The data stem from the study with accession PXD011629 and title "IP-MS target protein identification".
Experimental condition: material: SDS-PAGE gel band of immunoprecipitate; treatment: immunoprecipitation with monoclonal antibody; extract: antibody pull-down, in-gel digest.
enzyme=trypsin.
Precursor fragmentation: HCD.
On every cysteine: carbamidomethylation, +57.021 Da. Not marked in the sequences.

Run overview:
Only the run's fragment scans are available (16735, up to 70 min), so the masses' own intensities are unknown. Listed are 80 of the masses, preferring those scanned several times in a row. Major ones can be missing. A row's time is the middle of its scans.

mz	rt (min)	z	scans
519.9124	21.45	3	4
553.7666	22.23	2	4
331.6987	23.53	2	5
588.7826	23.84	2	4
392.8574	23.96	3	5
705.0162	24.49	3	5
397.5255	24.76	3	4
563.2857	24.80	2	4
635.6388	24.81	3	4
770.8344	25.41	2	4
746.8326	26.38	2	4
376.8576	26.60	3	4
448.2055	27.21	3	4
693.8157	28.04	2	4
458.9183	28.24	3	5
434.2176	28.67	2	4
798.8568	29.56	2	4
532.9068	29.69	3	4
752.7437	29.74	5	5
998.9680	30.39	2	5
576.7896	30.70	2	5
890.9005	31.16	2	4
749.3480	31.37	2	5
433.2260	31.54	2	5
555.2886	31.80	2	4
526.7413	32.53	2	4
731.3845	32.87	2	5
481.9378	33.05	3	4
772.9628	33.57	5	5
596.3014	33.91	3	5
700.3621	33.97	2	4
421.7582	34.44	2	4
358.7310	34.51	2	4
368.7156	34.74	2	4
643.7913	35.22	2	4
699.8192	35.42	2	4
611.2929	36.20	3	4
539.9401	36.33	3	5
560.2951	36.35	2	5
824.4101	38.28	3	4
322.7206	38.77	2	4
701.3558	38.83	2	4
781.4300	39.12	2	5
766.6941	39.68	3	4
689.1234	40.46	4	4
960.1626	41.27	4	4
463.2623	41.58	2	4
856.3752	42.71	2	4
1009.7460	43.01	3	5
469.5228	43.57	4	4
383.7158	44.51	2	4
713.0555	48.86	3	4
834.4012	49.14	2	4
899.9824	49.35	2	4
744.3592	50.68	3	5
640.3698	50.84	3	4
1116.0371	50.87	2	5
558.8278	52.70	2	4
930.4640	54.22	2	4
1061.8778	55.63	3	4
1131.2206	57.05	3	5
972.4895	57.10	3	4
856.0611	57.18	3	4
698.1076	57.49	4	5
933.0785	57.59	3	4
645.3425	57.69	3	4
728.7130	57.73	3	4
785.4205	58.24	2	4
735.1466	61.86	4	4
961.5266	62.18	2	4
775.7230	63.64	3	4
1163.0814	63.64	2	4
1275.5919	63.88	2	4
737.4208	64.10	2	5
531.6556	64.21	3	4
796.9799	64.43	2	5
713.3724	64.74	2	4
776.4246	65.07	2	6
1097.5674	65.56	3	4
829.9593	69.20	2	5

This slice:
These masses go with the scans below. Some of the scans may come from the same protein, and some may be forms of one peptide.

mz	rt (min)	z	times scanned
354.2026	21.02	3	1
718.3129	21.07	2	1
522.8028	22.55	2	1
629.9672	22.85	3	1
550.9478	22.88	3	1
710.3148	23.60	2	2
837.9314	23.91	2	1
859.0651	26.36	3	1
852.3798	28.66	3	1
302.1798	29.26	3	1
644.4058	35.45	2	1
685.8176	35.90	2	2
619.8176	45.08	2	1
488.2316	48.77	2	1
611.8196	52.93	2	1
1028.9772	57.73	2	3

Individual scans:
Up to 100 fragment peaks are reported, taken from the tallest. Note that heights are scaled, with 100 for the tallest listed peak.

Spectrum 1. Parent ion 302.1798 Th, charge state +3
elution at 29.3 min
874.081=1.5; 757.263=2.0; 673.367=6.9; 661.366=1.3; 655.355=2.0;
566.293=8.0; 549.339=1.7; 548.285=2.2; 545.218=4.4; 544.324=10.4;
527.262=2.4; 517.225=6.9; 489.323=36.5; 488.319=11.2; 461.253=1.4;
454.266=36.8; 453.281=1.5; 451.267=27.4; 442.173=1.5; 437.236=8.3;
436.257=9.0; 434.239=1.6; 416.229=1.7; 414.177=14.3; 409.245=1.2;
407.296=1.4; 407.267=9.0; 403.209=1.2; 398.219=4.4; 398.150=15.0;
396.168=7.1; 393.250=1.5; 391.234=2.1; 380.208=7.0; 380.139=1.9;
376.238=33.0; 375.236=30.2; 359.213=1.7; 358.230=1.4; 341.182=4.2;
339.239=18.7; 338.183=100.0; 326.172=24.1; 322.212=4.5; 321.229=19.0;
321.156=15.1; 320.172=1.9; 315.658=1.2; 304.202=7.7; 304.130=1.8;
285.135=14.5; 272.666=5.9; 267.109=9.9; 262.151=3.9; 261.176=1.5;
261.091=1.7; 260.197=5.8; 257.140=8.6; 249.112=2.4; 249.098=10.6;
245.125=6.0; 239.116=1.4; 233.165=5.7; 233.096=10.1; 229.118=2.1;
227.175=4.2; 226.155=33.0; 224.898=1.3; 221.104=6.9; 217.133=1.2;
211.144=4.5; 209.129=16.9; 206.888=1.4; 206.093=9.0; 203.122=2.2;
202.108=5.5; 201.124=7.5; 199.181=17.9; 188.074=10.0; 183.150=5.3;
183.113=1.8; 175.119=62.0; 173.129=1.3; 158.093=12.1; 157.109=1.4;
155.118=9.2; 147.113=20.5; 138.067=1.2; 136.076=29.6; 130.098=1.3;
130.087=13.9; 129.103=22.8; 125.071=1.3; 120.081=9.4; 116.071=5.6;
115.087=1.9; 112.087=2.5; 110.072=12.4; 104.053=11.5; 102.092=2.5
Peptide: KPLDLYR
ID confidence: 99%
Source protein: AT-rich interactive domain-containing protein 1A (ARID1A, O14497, Homo sapiens)
Peak annotations:
m/z 338.183: y2
m/z 175.119: y1
m/z 454.266: b4
m/z 226.155: b2
m/z 136.076: imm Y
m/z 451.267: y3
m/z 326.172: PLD internal
m/z 321.229: b3-18
m/z 339.239: b3
m/z 209.129: b2-17
m/z 321.156: y2-17
m/z 158.093: y1-17
m/z 436.257: b4-18
m/z 437.236: b4-17
m/z 566.293: y4
m/z 201.124: LD-28 internal
m/z 380.208: y6-17^2
m/z 183.150: PL-28 internal
m/z 322.212: b3-17
m/z 211.144: PL internal
m/z 112.087: imm R-17
m/z 548.285: y4-18
m/z 229.118: LD internal
m/z 320.172: y2-18
m/z 549.339: b5-18
m/z 434.239: y3-17
m/z 157.109: y1-18
m/z 661.366: y5-18

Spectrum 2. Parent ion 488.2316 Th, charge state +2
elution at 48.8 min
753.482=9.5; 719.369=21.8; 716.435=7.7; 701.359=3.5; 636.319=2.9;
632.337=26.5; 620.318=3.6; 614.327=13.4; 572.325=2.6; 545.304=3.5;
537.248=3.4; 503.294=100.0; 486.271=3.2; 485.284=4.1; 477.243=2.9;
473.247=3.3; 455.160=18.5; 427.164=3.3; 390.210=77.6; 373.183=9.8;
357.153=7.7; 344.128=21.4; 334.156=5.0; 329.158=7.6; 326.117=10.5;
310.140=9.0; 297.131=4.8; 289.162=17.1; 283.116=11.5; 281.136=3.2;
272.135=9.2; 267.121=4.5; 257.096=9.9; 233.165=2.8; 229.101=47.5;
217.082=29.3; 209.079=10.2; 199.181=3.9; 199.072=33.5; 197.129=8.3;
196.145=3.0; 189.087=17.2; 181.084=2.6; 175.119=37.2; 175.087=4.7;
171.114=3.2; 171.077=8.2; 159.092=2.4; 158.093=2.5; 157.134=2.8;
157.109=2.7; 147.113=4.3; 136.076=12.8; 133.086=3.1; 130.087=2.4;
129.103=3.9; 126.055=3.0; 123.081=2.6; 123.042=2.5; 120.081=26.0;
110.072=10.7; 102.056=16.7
Peptide: none found

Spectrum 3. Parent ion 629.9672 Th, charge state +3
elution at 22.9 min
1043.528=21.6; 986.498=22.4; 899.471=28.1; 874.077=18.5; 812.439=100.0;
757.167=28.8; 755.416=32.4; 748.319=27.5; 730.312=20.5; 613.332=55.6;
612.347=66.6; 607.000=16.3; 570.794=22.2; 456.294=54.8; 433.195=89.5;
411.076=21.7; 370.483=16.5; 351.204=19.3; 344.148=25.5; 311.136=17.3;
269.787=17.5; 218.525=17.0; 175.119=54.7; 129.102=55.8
Peptide: SHHAPMSPGSSGGGGQPLAR
ID confidence: 90%
Source protein: AT-rich interactive domain-containing protein 1A (ARID1A, O14497, Homo sapiens)
Peak annotations:
m/z 812.439: y9
m/z 433.195: b4
m/z 456.294: y4
m/z 175.119: y1
m/z 755.416: y8
m/z 899.471: y10
m/z 748.319: b7
m/z 344.148: b3-18
m/z 986.498: y11
m/z 570.794: y13^2
m/z 1043.528: y12
m/z 730.312: b7-18

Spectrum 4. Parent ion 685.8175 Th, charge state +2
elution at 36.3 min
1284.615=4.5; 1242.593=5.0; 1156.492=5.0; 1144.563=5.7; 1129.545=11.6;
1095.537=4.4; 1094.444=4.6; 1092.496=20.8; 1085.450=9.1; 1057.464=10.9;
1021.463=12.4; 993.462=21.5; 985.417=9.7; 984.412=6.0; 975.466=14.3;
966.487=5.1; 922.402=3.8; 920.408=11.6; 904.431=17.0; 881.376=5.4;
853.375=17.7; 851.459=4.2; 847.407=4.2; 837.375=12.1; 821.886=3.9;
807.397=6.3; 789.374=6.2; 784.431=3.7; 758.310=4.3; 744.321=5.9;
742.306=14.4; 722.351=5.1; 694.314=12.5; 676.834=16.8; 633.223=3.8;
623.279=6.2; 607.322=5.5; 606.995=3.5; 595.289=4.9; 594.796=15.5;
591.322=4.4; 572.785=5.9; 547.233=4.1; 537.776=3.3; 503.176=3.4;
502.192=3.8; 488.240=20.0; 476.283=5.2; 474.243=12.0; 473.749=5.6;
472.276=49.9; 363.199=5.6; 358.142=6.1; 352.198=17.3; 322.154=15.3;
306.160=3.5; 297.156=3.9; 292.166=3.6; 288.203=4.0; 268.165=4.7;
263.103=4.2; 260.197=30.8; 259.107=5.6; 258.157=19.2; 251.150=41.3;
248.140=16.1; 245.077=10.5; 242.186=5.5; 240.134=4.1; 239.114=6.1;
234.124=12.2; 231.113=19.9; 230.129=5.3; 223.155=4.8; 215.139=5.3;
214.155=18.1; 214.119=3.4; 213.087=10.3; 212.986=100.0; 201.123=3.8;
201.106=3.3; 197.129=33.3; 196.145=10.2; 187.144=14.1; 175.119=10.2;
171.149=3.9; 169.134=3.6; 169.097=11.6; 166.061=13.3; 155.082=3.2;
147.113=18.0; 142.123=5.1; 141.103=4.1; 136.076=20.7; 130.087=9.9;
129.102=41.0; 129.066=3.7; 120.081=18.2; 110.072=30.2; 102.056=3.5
Peptide: ITATM(ox)DDMLSTR
ID confidence: 90%
Source protein: AT-rich interactive domain-containing protein 1A (ARID1A, O14497, Homo sapiens)
Peak annotations:
m/z 197.129: b2-18
m/z 1092.496: y10-64
m/z 258.157: y2-18
m/z 187.144: a2
m/z 1021.463: y9-64
m/z 837.375: y7
m/z 920.408: y8-64
m/z 175.119: y1
m/z 1085.450: y9
m/z 984.412: y8
m/z 363.199: y3
m/z 607.322: y5
m/z 215.139: b2
m/z 476.283: y4
m/z 722.351: y6
m/z 1156.492: y10
m/z 268.165: b3-18
Probable co-eluting peptide: QFEDELHPDLK (2+, m/z 685.83): y1 147.113, y2 260.197, y4 472.276, y7 851.459, y8 966.487, y9 1095.537, y10 1242.593

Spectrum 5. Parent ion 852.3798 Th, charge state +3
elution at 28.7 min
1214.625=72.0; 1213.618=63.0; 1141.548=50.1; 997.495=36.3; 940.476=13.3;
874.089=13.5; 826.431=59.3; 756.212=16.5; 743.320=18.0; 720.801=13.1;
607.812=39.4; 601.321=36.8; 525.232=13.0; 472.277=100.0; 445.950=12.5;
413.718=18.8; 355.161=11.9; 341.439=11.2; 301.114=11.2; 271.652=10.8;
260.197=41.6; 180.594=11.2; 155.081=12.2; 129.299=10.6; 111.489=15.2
Peptide: ELQDGAESNGGGGGGGAGSGGGPGAEPDLK
ID confidence: 90%
Source protein: AT-rich interactive domain-containing protein 1A (ARID1A, O14497, Homo sapiens)
Peak annotations:
m/z 472.277: y4
m/z 826.431: y8
m/z 1141.548: y13
m/z 260.197: y2
m/z 601.321: y5
m/z 997.495: y11
m/z 413.718: y8^2
m/z 743.320: b7
m/z 940.476: y10
m/z 525.232: b5-18
m/z 155.081: GP internal
m/z 355.161: PGAE internal
m/z 301.114: QDG internal

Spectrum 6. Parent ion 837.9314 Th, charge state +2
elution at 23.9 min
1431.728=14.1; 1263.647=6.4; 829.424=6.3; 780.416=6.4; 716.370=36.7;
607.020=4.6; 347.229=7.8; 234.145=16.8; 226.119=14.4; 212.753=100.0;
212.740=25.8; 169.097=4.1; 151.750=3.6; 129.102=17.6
Peptide: DKPASENSEEKLISK
ID confidence: 90%
Source protein: AT-rich interactive domain-containing protein 1A (ARID1A, O14497, Homo sapiens)
Peak annotations:
m/z 716.370: y13^2
m/z 129.102: y1-18
m/z 234.145: y2
m/z 226.119: b2-18
m/z 1431.728: y13
m/z 347.229: y3
m/z 1263.647: y11
m/z 780.416: y14^2
m/z 829.424: precursor-17^2
m/z 169.097: PA internal

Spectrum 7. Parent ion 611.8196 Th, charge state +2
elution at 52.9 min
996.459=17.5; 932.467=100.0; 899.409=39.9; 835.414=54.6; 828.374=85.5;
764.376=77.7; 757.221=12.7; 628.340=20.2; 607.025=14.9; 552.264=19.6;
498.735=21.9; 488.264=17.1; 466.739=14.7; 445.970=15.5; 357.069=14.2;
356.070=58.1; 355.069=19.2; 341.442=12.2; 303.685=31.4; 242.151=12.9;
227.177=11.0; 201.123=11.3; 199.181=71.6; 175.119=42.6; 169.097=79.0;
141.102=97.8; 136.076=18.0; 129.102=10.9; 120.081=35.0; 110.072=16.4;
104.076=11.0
Peptide: LIPAFEM(ox)VMR
ID confidence: 65%
Other contenders: LIPAFEMVM(ox)R (prob. 35%)
The fragments leave the site open.
Source protein: LIM domain only protein 3 (LMO3, Q8TAP4, Homo sapiens) (or a close relative)
Peak annotations under the best match:
m/z 932.467: y8-64
m/z 828.374: y6
m/z 764.376: y6-64
m/z 199.181: a2
m/z 835.414: y7-64
m/z 175.119: y1
m/z 899.409: y7
m/z 120.081: imm F
m/z 498.735: y8^2
m/z 552.264: y4
m/z 996.459: y8
m/z 488.264: y4-64
m/z 466.739: y8-64^2
m/z 227.177: b2

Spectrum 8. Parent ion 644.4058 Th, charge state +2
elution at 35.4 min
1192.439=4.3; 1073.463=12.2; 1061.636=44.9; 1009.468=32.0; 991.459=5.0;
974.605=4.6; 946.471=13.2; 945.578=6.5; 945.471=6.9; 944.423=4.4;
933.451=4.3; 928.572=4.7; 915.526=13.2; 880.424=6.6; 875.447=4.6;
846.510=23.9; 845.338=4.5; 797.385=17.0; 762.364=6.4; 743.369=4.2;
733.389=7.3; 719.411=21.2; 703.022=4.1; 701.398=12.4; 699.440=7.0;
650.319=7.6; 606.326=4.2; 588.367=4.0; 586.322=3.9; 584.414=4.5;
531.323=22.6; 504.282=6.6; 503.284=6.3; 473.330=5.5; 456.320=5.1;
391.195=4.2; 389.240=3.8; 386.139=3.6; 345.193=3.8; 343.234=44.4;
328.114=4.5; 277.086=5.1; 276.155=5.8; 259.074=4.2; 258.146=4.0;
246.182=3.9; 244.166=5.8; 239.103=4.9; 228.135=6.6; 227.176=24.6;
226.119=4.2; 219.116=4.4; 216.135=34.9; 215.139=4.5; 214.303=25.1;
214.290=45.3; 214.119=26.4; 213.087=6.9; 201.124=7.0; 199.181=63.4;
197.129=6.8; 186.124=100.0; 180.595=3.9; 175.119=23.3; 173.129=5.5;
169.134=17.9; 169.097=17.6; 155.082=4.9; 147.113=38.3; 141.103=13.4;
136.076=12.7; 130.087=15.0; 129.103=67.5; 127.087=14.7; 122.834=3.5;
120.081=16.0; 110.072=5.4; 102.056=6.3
Peptide: LISKFDKLPVK
ID confidence: 99%
Source protein: AT-rich interactive domain-containing protein 1A (ARID1A, O14497, Homo sapiens)
Peak annotations:
m/z 129.103: y1-18
m/z 199.181: a2
m/z 1061.636: y9
m/z 343.234: y3
m/z 147.113: y1
m/z 227.176: b2
m/z 846.510: y7
m/z 531.323: y9^2
m/z 120.081: imm F
m/z 130.087: y1-17
m/z 699.440: y6
m/z 504.282: FDKL internal
m/z 945.578: b8
m/z 456.320: y4
m/z 974.605: y8
m/z 584.414: y5
m/z 391.195: KFD internal
m/z 246.182: y2
Probable co-eluting peptide: NVEM(ox)FM(ox)NIEK (2+, m/z 643.79): b2 214.119, y2 276.155, y3 389.240, y4 503.284, y5 650.319, y6 797.385, y7 944.423, y8 1073.463

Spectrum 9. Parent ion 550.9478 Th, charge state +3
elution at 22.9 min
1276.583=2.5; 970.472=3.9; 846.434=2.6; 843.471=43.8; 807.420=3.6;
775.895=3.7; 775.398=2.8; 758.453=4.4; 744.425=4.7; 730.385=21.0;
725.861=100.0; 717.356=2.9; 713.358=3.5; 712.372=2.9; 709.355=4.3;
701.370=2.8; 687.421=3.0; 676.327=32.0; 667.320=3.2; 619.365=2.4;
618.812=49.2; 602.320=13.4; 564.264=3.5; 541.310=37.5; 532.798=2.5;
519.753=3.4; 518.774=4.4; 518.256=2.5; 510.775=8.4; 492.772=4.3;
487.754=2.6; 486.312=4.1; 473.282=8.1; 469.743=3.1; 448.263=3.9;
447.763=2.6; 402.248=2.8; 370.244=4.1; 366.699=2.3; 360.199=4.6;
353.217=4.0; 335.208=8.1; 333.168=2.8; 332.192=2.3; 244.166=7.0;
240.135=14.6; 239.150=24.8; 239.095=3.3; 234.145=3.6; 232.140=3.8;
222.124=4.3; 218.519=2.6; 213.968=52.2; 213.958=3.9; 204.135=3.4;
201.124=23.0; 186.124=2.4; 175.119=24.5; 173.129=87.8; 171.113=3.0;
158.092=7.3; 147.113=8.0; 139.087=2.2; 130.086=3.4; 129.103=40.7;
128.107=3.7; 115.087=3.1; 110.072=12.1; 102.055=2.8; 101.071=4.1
Peptide: TVVDSEGRTETTVTR
ID confidence: 99%
Source protein: HCLS1-associated protein X-1 (HAX1, O00165, Homo sapiens)
Peak annotations:
m/z 725.861: y13^2
m/z 173.129: a2
m/z 618.812: y11^2
m/z 676.327: y12^2
m/z 175.119: y1
m/z 201.124: b2
m/z 510.775: y9^2
m/z 158.092: y1-17
m/z 775.895: y14^2+i
m/z 807.420: y7
m/z 667.320: y12-18^2
m/z 775.398: y14^2
m/z 102.055: imm E

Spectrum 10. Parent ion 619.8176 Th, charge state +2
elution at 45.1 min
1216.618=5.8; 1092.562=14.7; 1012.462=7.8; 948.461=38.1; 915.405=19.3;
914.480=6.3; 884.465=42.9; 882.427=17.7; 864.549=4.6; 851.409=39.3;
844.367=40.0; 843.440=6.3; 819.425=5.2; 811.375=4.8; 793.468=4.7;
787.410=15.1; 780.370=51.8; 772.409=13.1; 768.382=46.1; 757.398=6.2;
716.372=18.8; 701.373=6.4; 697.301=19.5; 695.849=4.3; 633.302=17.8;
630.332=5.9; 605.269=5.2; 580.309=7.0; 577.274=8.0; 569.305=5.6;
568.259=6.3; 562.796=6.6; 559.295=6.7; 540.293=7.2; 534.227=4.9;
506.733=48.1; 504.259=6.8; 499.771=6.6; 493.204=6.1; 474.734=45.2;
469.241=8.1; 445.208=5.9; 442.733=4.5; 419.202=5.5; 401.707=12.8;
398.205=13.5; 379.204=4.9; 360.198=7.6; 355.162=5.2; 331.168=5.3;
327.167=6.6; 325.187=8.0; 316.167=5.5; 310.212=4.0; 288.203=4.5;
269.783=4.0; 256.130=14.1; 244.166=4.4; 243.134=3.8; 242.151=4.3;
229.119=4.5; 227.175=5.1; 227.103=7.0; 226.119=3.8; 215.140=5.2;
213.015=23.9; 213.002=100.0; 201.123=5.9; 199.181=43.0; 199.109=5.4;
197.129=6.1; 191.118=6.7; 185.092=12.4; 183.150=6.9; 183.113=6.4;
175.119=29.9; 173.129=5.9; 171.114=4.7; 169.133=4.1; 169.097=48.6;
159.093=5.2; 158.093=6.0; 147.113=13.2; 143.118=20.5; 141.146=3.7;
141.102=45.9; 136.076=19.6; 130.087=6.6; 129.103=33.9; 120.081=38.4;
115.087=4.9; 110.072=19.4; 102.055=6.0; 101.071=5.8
Peptide: LIPAFEM(ox)VM(ox)R
ID confidence: 99%
Source protein: LIM domain only protein 3 (LMO3, Q8TAP4, Homo sapiens) (or a close relative)
Peak annotations:
m/z 780.370: y6-64
m/z 506.733: y8^2
m/z 474.734: y8-64^2
m/z 199.181: a2
m/z 844.367: y6
m/z 851.409: y7-64
m/z 120.081: imm F
m/z 948.461: y8-64
m/z 175.119: y1
m/z 697.301: y5
m/z 915.405: y7
m/z 633.302: y5-64
m/z 1012.462: y8
m/z 504.259: y4-64
m/z 568.259: y4
m/z 102.055: imm E
m/z 158.093: y1-17
m/z 227.175: b2

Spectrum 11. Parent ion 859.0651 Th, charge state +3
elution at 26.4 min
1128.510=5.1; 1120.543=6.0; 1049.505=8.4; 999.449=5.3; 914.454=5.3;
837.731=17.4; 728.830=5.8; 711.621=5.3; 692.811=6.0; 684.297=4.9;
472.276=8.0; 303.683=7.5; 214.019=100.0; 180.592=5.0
Peptide: AEQQQREEAGGEAAAAAAAERGEM(ox)K
ID confidence: 60%
Source protein: AT-rich interactive domain-containing protein 1A (ARID1A, O14497, Homo sapiens), if the peptide is right
Peak annotations:
m/z 837.731: precursor-64^3
m/z 1049.505: y10
m/z 1120.543: y11
m/z 692.811: b13^2
m/z 999.449: b8
m/z 684.297: b13-17^2

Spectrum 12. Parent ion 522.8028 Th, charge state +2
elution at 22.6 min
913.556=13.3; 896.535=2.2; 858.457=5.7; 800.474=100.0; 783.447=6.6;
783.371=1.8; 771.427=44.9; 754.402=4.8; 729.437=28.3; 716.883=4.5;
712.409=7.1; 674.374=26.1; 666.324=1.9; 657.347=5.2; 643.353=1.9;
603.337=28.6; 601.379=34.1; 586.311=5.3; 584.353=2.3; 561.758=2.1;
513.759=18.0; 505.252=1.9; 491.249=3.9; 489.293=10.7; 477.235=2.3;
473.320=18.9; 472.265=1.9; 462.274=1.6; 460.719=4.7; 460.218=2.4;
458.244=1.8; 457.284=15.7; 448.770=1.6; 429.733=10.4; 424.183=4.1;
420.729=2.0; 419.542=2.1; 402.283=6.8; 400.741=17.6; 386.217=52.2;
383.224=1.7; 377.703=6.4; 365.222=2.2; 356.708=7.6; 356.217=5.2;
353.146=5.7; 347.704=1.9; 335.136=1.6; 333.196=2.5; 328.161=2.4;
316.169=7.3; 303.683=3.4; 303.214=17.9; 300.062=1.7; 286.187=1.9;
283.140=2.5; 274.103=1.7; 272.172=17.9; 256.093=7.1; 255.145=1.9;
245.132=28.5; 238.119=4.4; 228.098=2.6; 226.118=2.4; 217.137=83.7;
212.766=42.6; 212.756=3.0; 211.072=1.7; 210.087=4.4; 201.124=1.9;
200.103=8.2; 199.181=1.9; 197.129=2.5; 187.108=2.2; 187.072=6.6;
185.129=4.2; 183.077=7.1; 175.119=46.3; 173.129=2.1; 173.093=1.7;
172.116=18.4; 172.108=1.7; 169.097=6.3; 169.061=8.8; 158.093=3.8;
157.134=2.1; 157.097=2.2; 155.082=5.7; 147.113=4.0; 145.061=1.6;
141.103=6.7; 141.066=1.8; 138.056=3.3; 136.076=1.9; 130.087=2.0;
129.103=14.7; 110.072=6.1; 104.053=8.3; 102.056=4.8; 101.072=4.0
Peptide: MLAQQAVKR
ID confidence: 99%
Source protein: Dolichyl-diphosphooligosaccharide--protein glycosyltransferase subunit 2 (RPN2, P04844, Homo sapiens)
Peak annotations:
m/z 800.474: y7
m/z 217.137: a2
m/z 175.119: y1
m/z 601.379: y5
m/z 245.132: b2
m/z 729.437: y6
m/z 473.320: y4
m/z 303.214: y2
m/z 400.741: y7^2
m/z 457.284: y8^2
m/z 913.556: y8
m/z 104.053: imm M
m/z 200.103: AQ internal
m/z 356.708: y6-17^2
m/z 316.169: b3
m/z 712.409: y6-17
m/z 402.283: y3
m/z 783.447: y7-17
m/z 185.129: LA internal
m/z 101.072: imm Q
m/z 158.093: y1-17
m/z 328.161: AQQ internal
m/z 584.353: y5-17
m/z 365.222: y6^2
m/z 896.535: y8-17
m/z 157.134: LA-28 internal
m/z 286.187: y2-17
m/z 172.108: AQ-28 internal
m/z 448.770: y8-17^2
Probable co-eluting peptide: EGSPANWKR (2+, m/z 522.76): b2 187.072, b3 274.103, y3 489.293, y4 603.337, y5 674.374, y6 771.427, y7 858.457

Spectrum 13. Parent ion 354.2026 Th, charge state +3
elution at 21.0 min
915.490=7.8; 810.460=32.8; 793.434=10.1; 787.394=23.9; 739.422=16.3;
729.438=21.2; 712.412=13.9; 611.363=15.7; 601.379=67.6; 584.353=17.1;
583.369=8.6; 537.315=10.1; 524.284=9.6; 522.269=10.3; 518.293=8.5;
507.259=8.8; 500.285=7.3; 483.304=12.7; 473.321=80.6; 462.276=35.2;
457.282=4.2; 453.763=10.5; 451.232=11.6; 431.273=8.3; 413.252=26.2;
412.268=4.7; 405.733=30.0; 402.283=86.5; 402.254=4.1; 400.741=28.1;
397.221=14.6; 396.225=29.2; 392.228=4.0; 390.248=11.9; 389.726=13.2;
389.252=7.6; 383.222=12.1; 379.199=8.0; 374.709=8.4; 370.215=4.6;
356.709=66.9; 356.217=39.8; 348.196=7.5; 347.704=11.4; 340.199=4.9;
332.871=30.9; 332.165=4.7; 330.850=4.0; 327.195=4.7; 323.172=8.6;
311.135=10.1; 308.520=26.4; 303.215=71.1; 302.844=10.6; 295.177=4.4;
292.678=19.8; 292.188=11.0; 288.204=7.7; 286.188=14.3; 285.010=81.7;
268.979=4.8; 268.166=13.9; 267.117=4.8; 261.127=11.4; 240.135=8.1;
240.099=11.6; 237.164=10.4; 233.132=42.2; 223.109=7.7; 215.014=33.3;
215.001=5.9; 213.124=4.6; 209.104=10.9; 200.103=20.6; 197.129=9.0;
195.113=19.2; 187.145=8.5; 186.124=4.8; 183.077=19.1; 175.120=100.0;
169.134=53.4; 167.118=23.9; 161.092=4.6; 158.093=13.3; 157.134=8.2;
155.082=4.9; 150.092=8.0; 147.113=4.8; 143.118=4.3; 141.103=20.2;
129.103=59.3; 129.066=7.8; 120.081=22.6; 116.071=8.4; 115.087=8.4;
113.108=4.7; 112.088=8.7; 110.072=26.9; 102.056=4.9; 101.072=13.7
Relative to scan 12, this peptide measures about 15.99 Da heavier. Recurring here: that scan's y1, y2, y3, y4, y5, y6, y7^2 and y8^2. Moved by the same mass: scan 12's b2 to 261.127, b3 to 332.165.
Peptide: M(ox)LAQQAVKR
ID confidence: 99%
Source protein: Dolichyl-diphosphooligosaccharide--protein glycosyltransferase subunit 2 (RPN2, P04844, Homo sapiens)
Peak annotations:
m/z 175.120: y1
m/z 402.283: y3
m/z 473.321: y4
m/z 303.215: y2
m/z 601.379: y5
m/z 356.709: y6-17^2
m/z 233.132: a2
m/z 332.871: precursor-64^3
m/z 396.225: b4-64
m/z 400.741: y7^2
m/z 729.438: y6
m/z 292.678: y5-17^2
m/z 584.353: y5-17
m/z 286.188: y2-17
m/z 268.166: b3-64
m/z 712.412: y6-17
m/z 101.072: imm Q
m/z 158.093: y1-17
m/z 261.127: b2
m/z 237.164: y4^2
m/z 524.284: b5-64
m/z 197.129: b2-64
m/z 112.088: imm R-17
m/z 348.196: precursor-18^3
m/z 332.165: b3
m/z 457.282: y8^2
m/z 392.228: y7-17^2

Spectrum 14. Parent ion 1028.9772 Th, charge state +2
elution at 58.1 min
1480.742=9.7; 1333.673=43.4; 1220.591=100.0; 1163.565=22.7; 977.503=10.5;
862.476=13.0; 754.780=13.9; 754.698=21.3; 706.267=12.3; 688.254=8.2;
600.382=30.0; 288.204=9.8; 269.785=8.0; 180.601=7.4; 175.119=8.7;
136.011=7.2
Peptide: no reliable match

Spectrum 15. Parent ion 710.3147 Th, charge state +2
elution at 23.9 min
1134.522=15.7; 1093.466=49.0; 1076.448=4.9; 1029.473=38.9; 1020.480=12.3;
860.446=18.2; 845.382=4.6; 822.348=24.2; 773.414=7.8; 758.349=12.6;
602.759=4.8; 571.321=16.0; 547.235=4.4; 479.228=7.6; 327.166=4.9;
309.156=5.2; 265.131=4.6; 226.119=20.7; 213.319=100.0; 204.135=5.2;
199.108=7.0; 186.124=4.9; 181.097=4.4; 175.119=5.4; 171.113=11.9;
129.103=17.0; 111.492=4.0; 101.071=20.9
Peptide: TPQPSSPMDQM(ox)GK
ID confidence: 80%
Other contenders: TPQPSSPM(ox)DQMGK (prob. 10%)
The fragments leave the site open.
Source protein: AT-rich interactive domain-containing protein 1A (ARID1A, O14497, Homo sapiens)
Peak annotations under the best match:
m/z 1093.466: y10
m/z 1029.473: y10-64
m/z 822.348: y7
m/z 101.071: imm Q
m/z 129.103: y1-18
m/z 758.349: y7-64
m/z 171.113: a2
m/z 479.228: y4
m/z 199.108: b2
m/z 204.135: y2
m/z 309.156: b3-18
m/z 1076.448: y10-17
m/z 186.124: y2-18
m/z 327.166: b3
m/z 845.382: y8-64
m/z 547.235: y10^2
m/z 181.097: b2-18

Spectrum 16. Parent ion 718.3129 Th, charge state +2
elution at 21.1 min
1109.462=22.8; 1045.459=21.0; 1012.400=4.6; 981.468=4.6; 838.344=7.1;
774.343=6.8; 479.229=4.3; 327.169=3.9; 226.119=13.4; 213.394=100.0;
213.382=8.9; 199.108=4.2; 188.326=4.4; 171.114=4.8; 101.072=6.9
Peptide: TPQPSSPM(ox)DQM(ox)GK
ID confidence: 90%
Source protein: AT-rich interactive domain-containing protein 1A (ARID1A, O14497, Homo sapiens)
Peak annotations:
m/z 1109.462: y10
m/z 1045.459: y10-64
m/z 838.344: y7
m/z 101.072: imm Q
m/z 774.343: y7-64
m/z 171.114: a2
m/z 1012.400: y9
m/z 479.229: y4
m/z 199.108: b2
m/z 327.169: b3

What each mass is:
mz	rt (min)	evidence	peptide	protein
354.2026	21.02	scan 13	M(ox)LAQQAVKR	RPN2
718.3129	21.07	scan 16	TPQPSSPM(ox)DQM(ox)GK	ARID1A
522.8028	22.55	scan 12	MLAQQAVKR	RPN2
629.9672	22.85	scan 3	SHHAPMSPGSSGGGGQPLAR	ARID1A
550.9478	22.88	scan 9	TVVDSEGRTETTVTR	HAX1
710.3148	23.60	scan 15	TPQPSSPMDQM(ox)GK (site uncertain)	ARID1A
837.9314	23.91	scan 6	DKPASENSEEKLISK	ARID1A
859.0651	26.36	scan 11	AEQQQREEAGGEAAAAAAAERGEM(ox)K (uncertain)	ARID1A, if the peptide is right
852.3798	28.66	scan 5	ELQDGAESNGGGGGGGAGSGGGPGAEPDLK	ARID1A
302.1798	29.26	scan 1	KPLDLYR	ARID1A
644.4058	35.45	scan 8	LISKFDKLPVK	ARID1A
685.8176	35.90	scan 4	ITATM(ox)DDMLSTR	ARID1A
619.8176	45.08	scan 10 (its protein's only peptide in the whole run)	LIPAFEM(ox)VM(ox)R	LMO3 (or a close relative) (rests on one peptide)
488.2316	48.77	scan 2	unknown	-
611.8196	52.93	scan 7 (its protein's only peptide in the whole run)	LIPAFEM(ox)VMR (site uncertain)	LMO3 (or a close relative) (rests on one peptide)
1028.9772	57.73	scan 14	unknown	-

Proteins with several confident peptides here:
- Scans 1, 3, 4, 5, 6, 8, 15 and 16: 7 peptides of AT-rich interactive domain-containing protein 1A (ARID1A, O14497, Homo sapiens). These scans cover residues 72-101, 357-389, 1047-1053, 1794-1815 and 1907-1918 of its 2285 residues. Scan 11 may belong here too.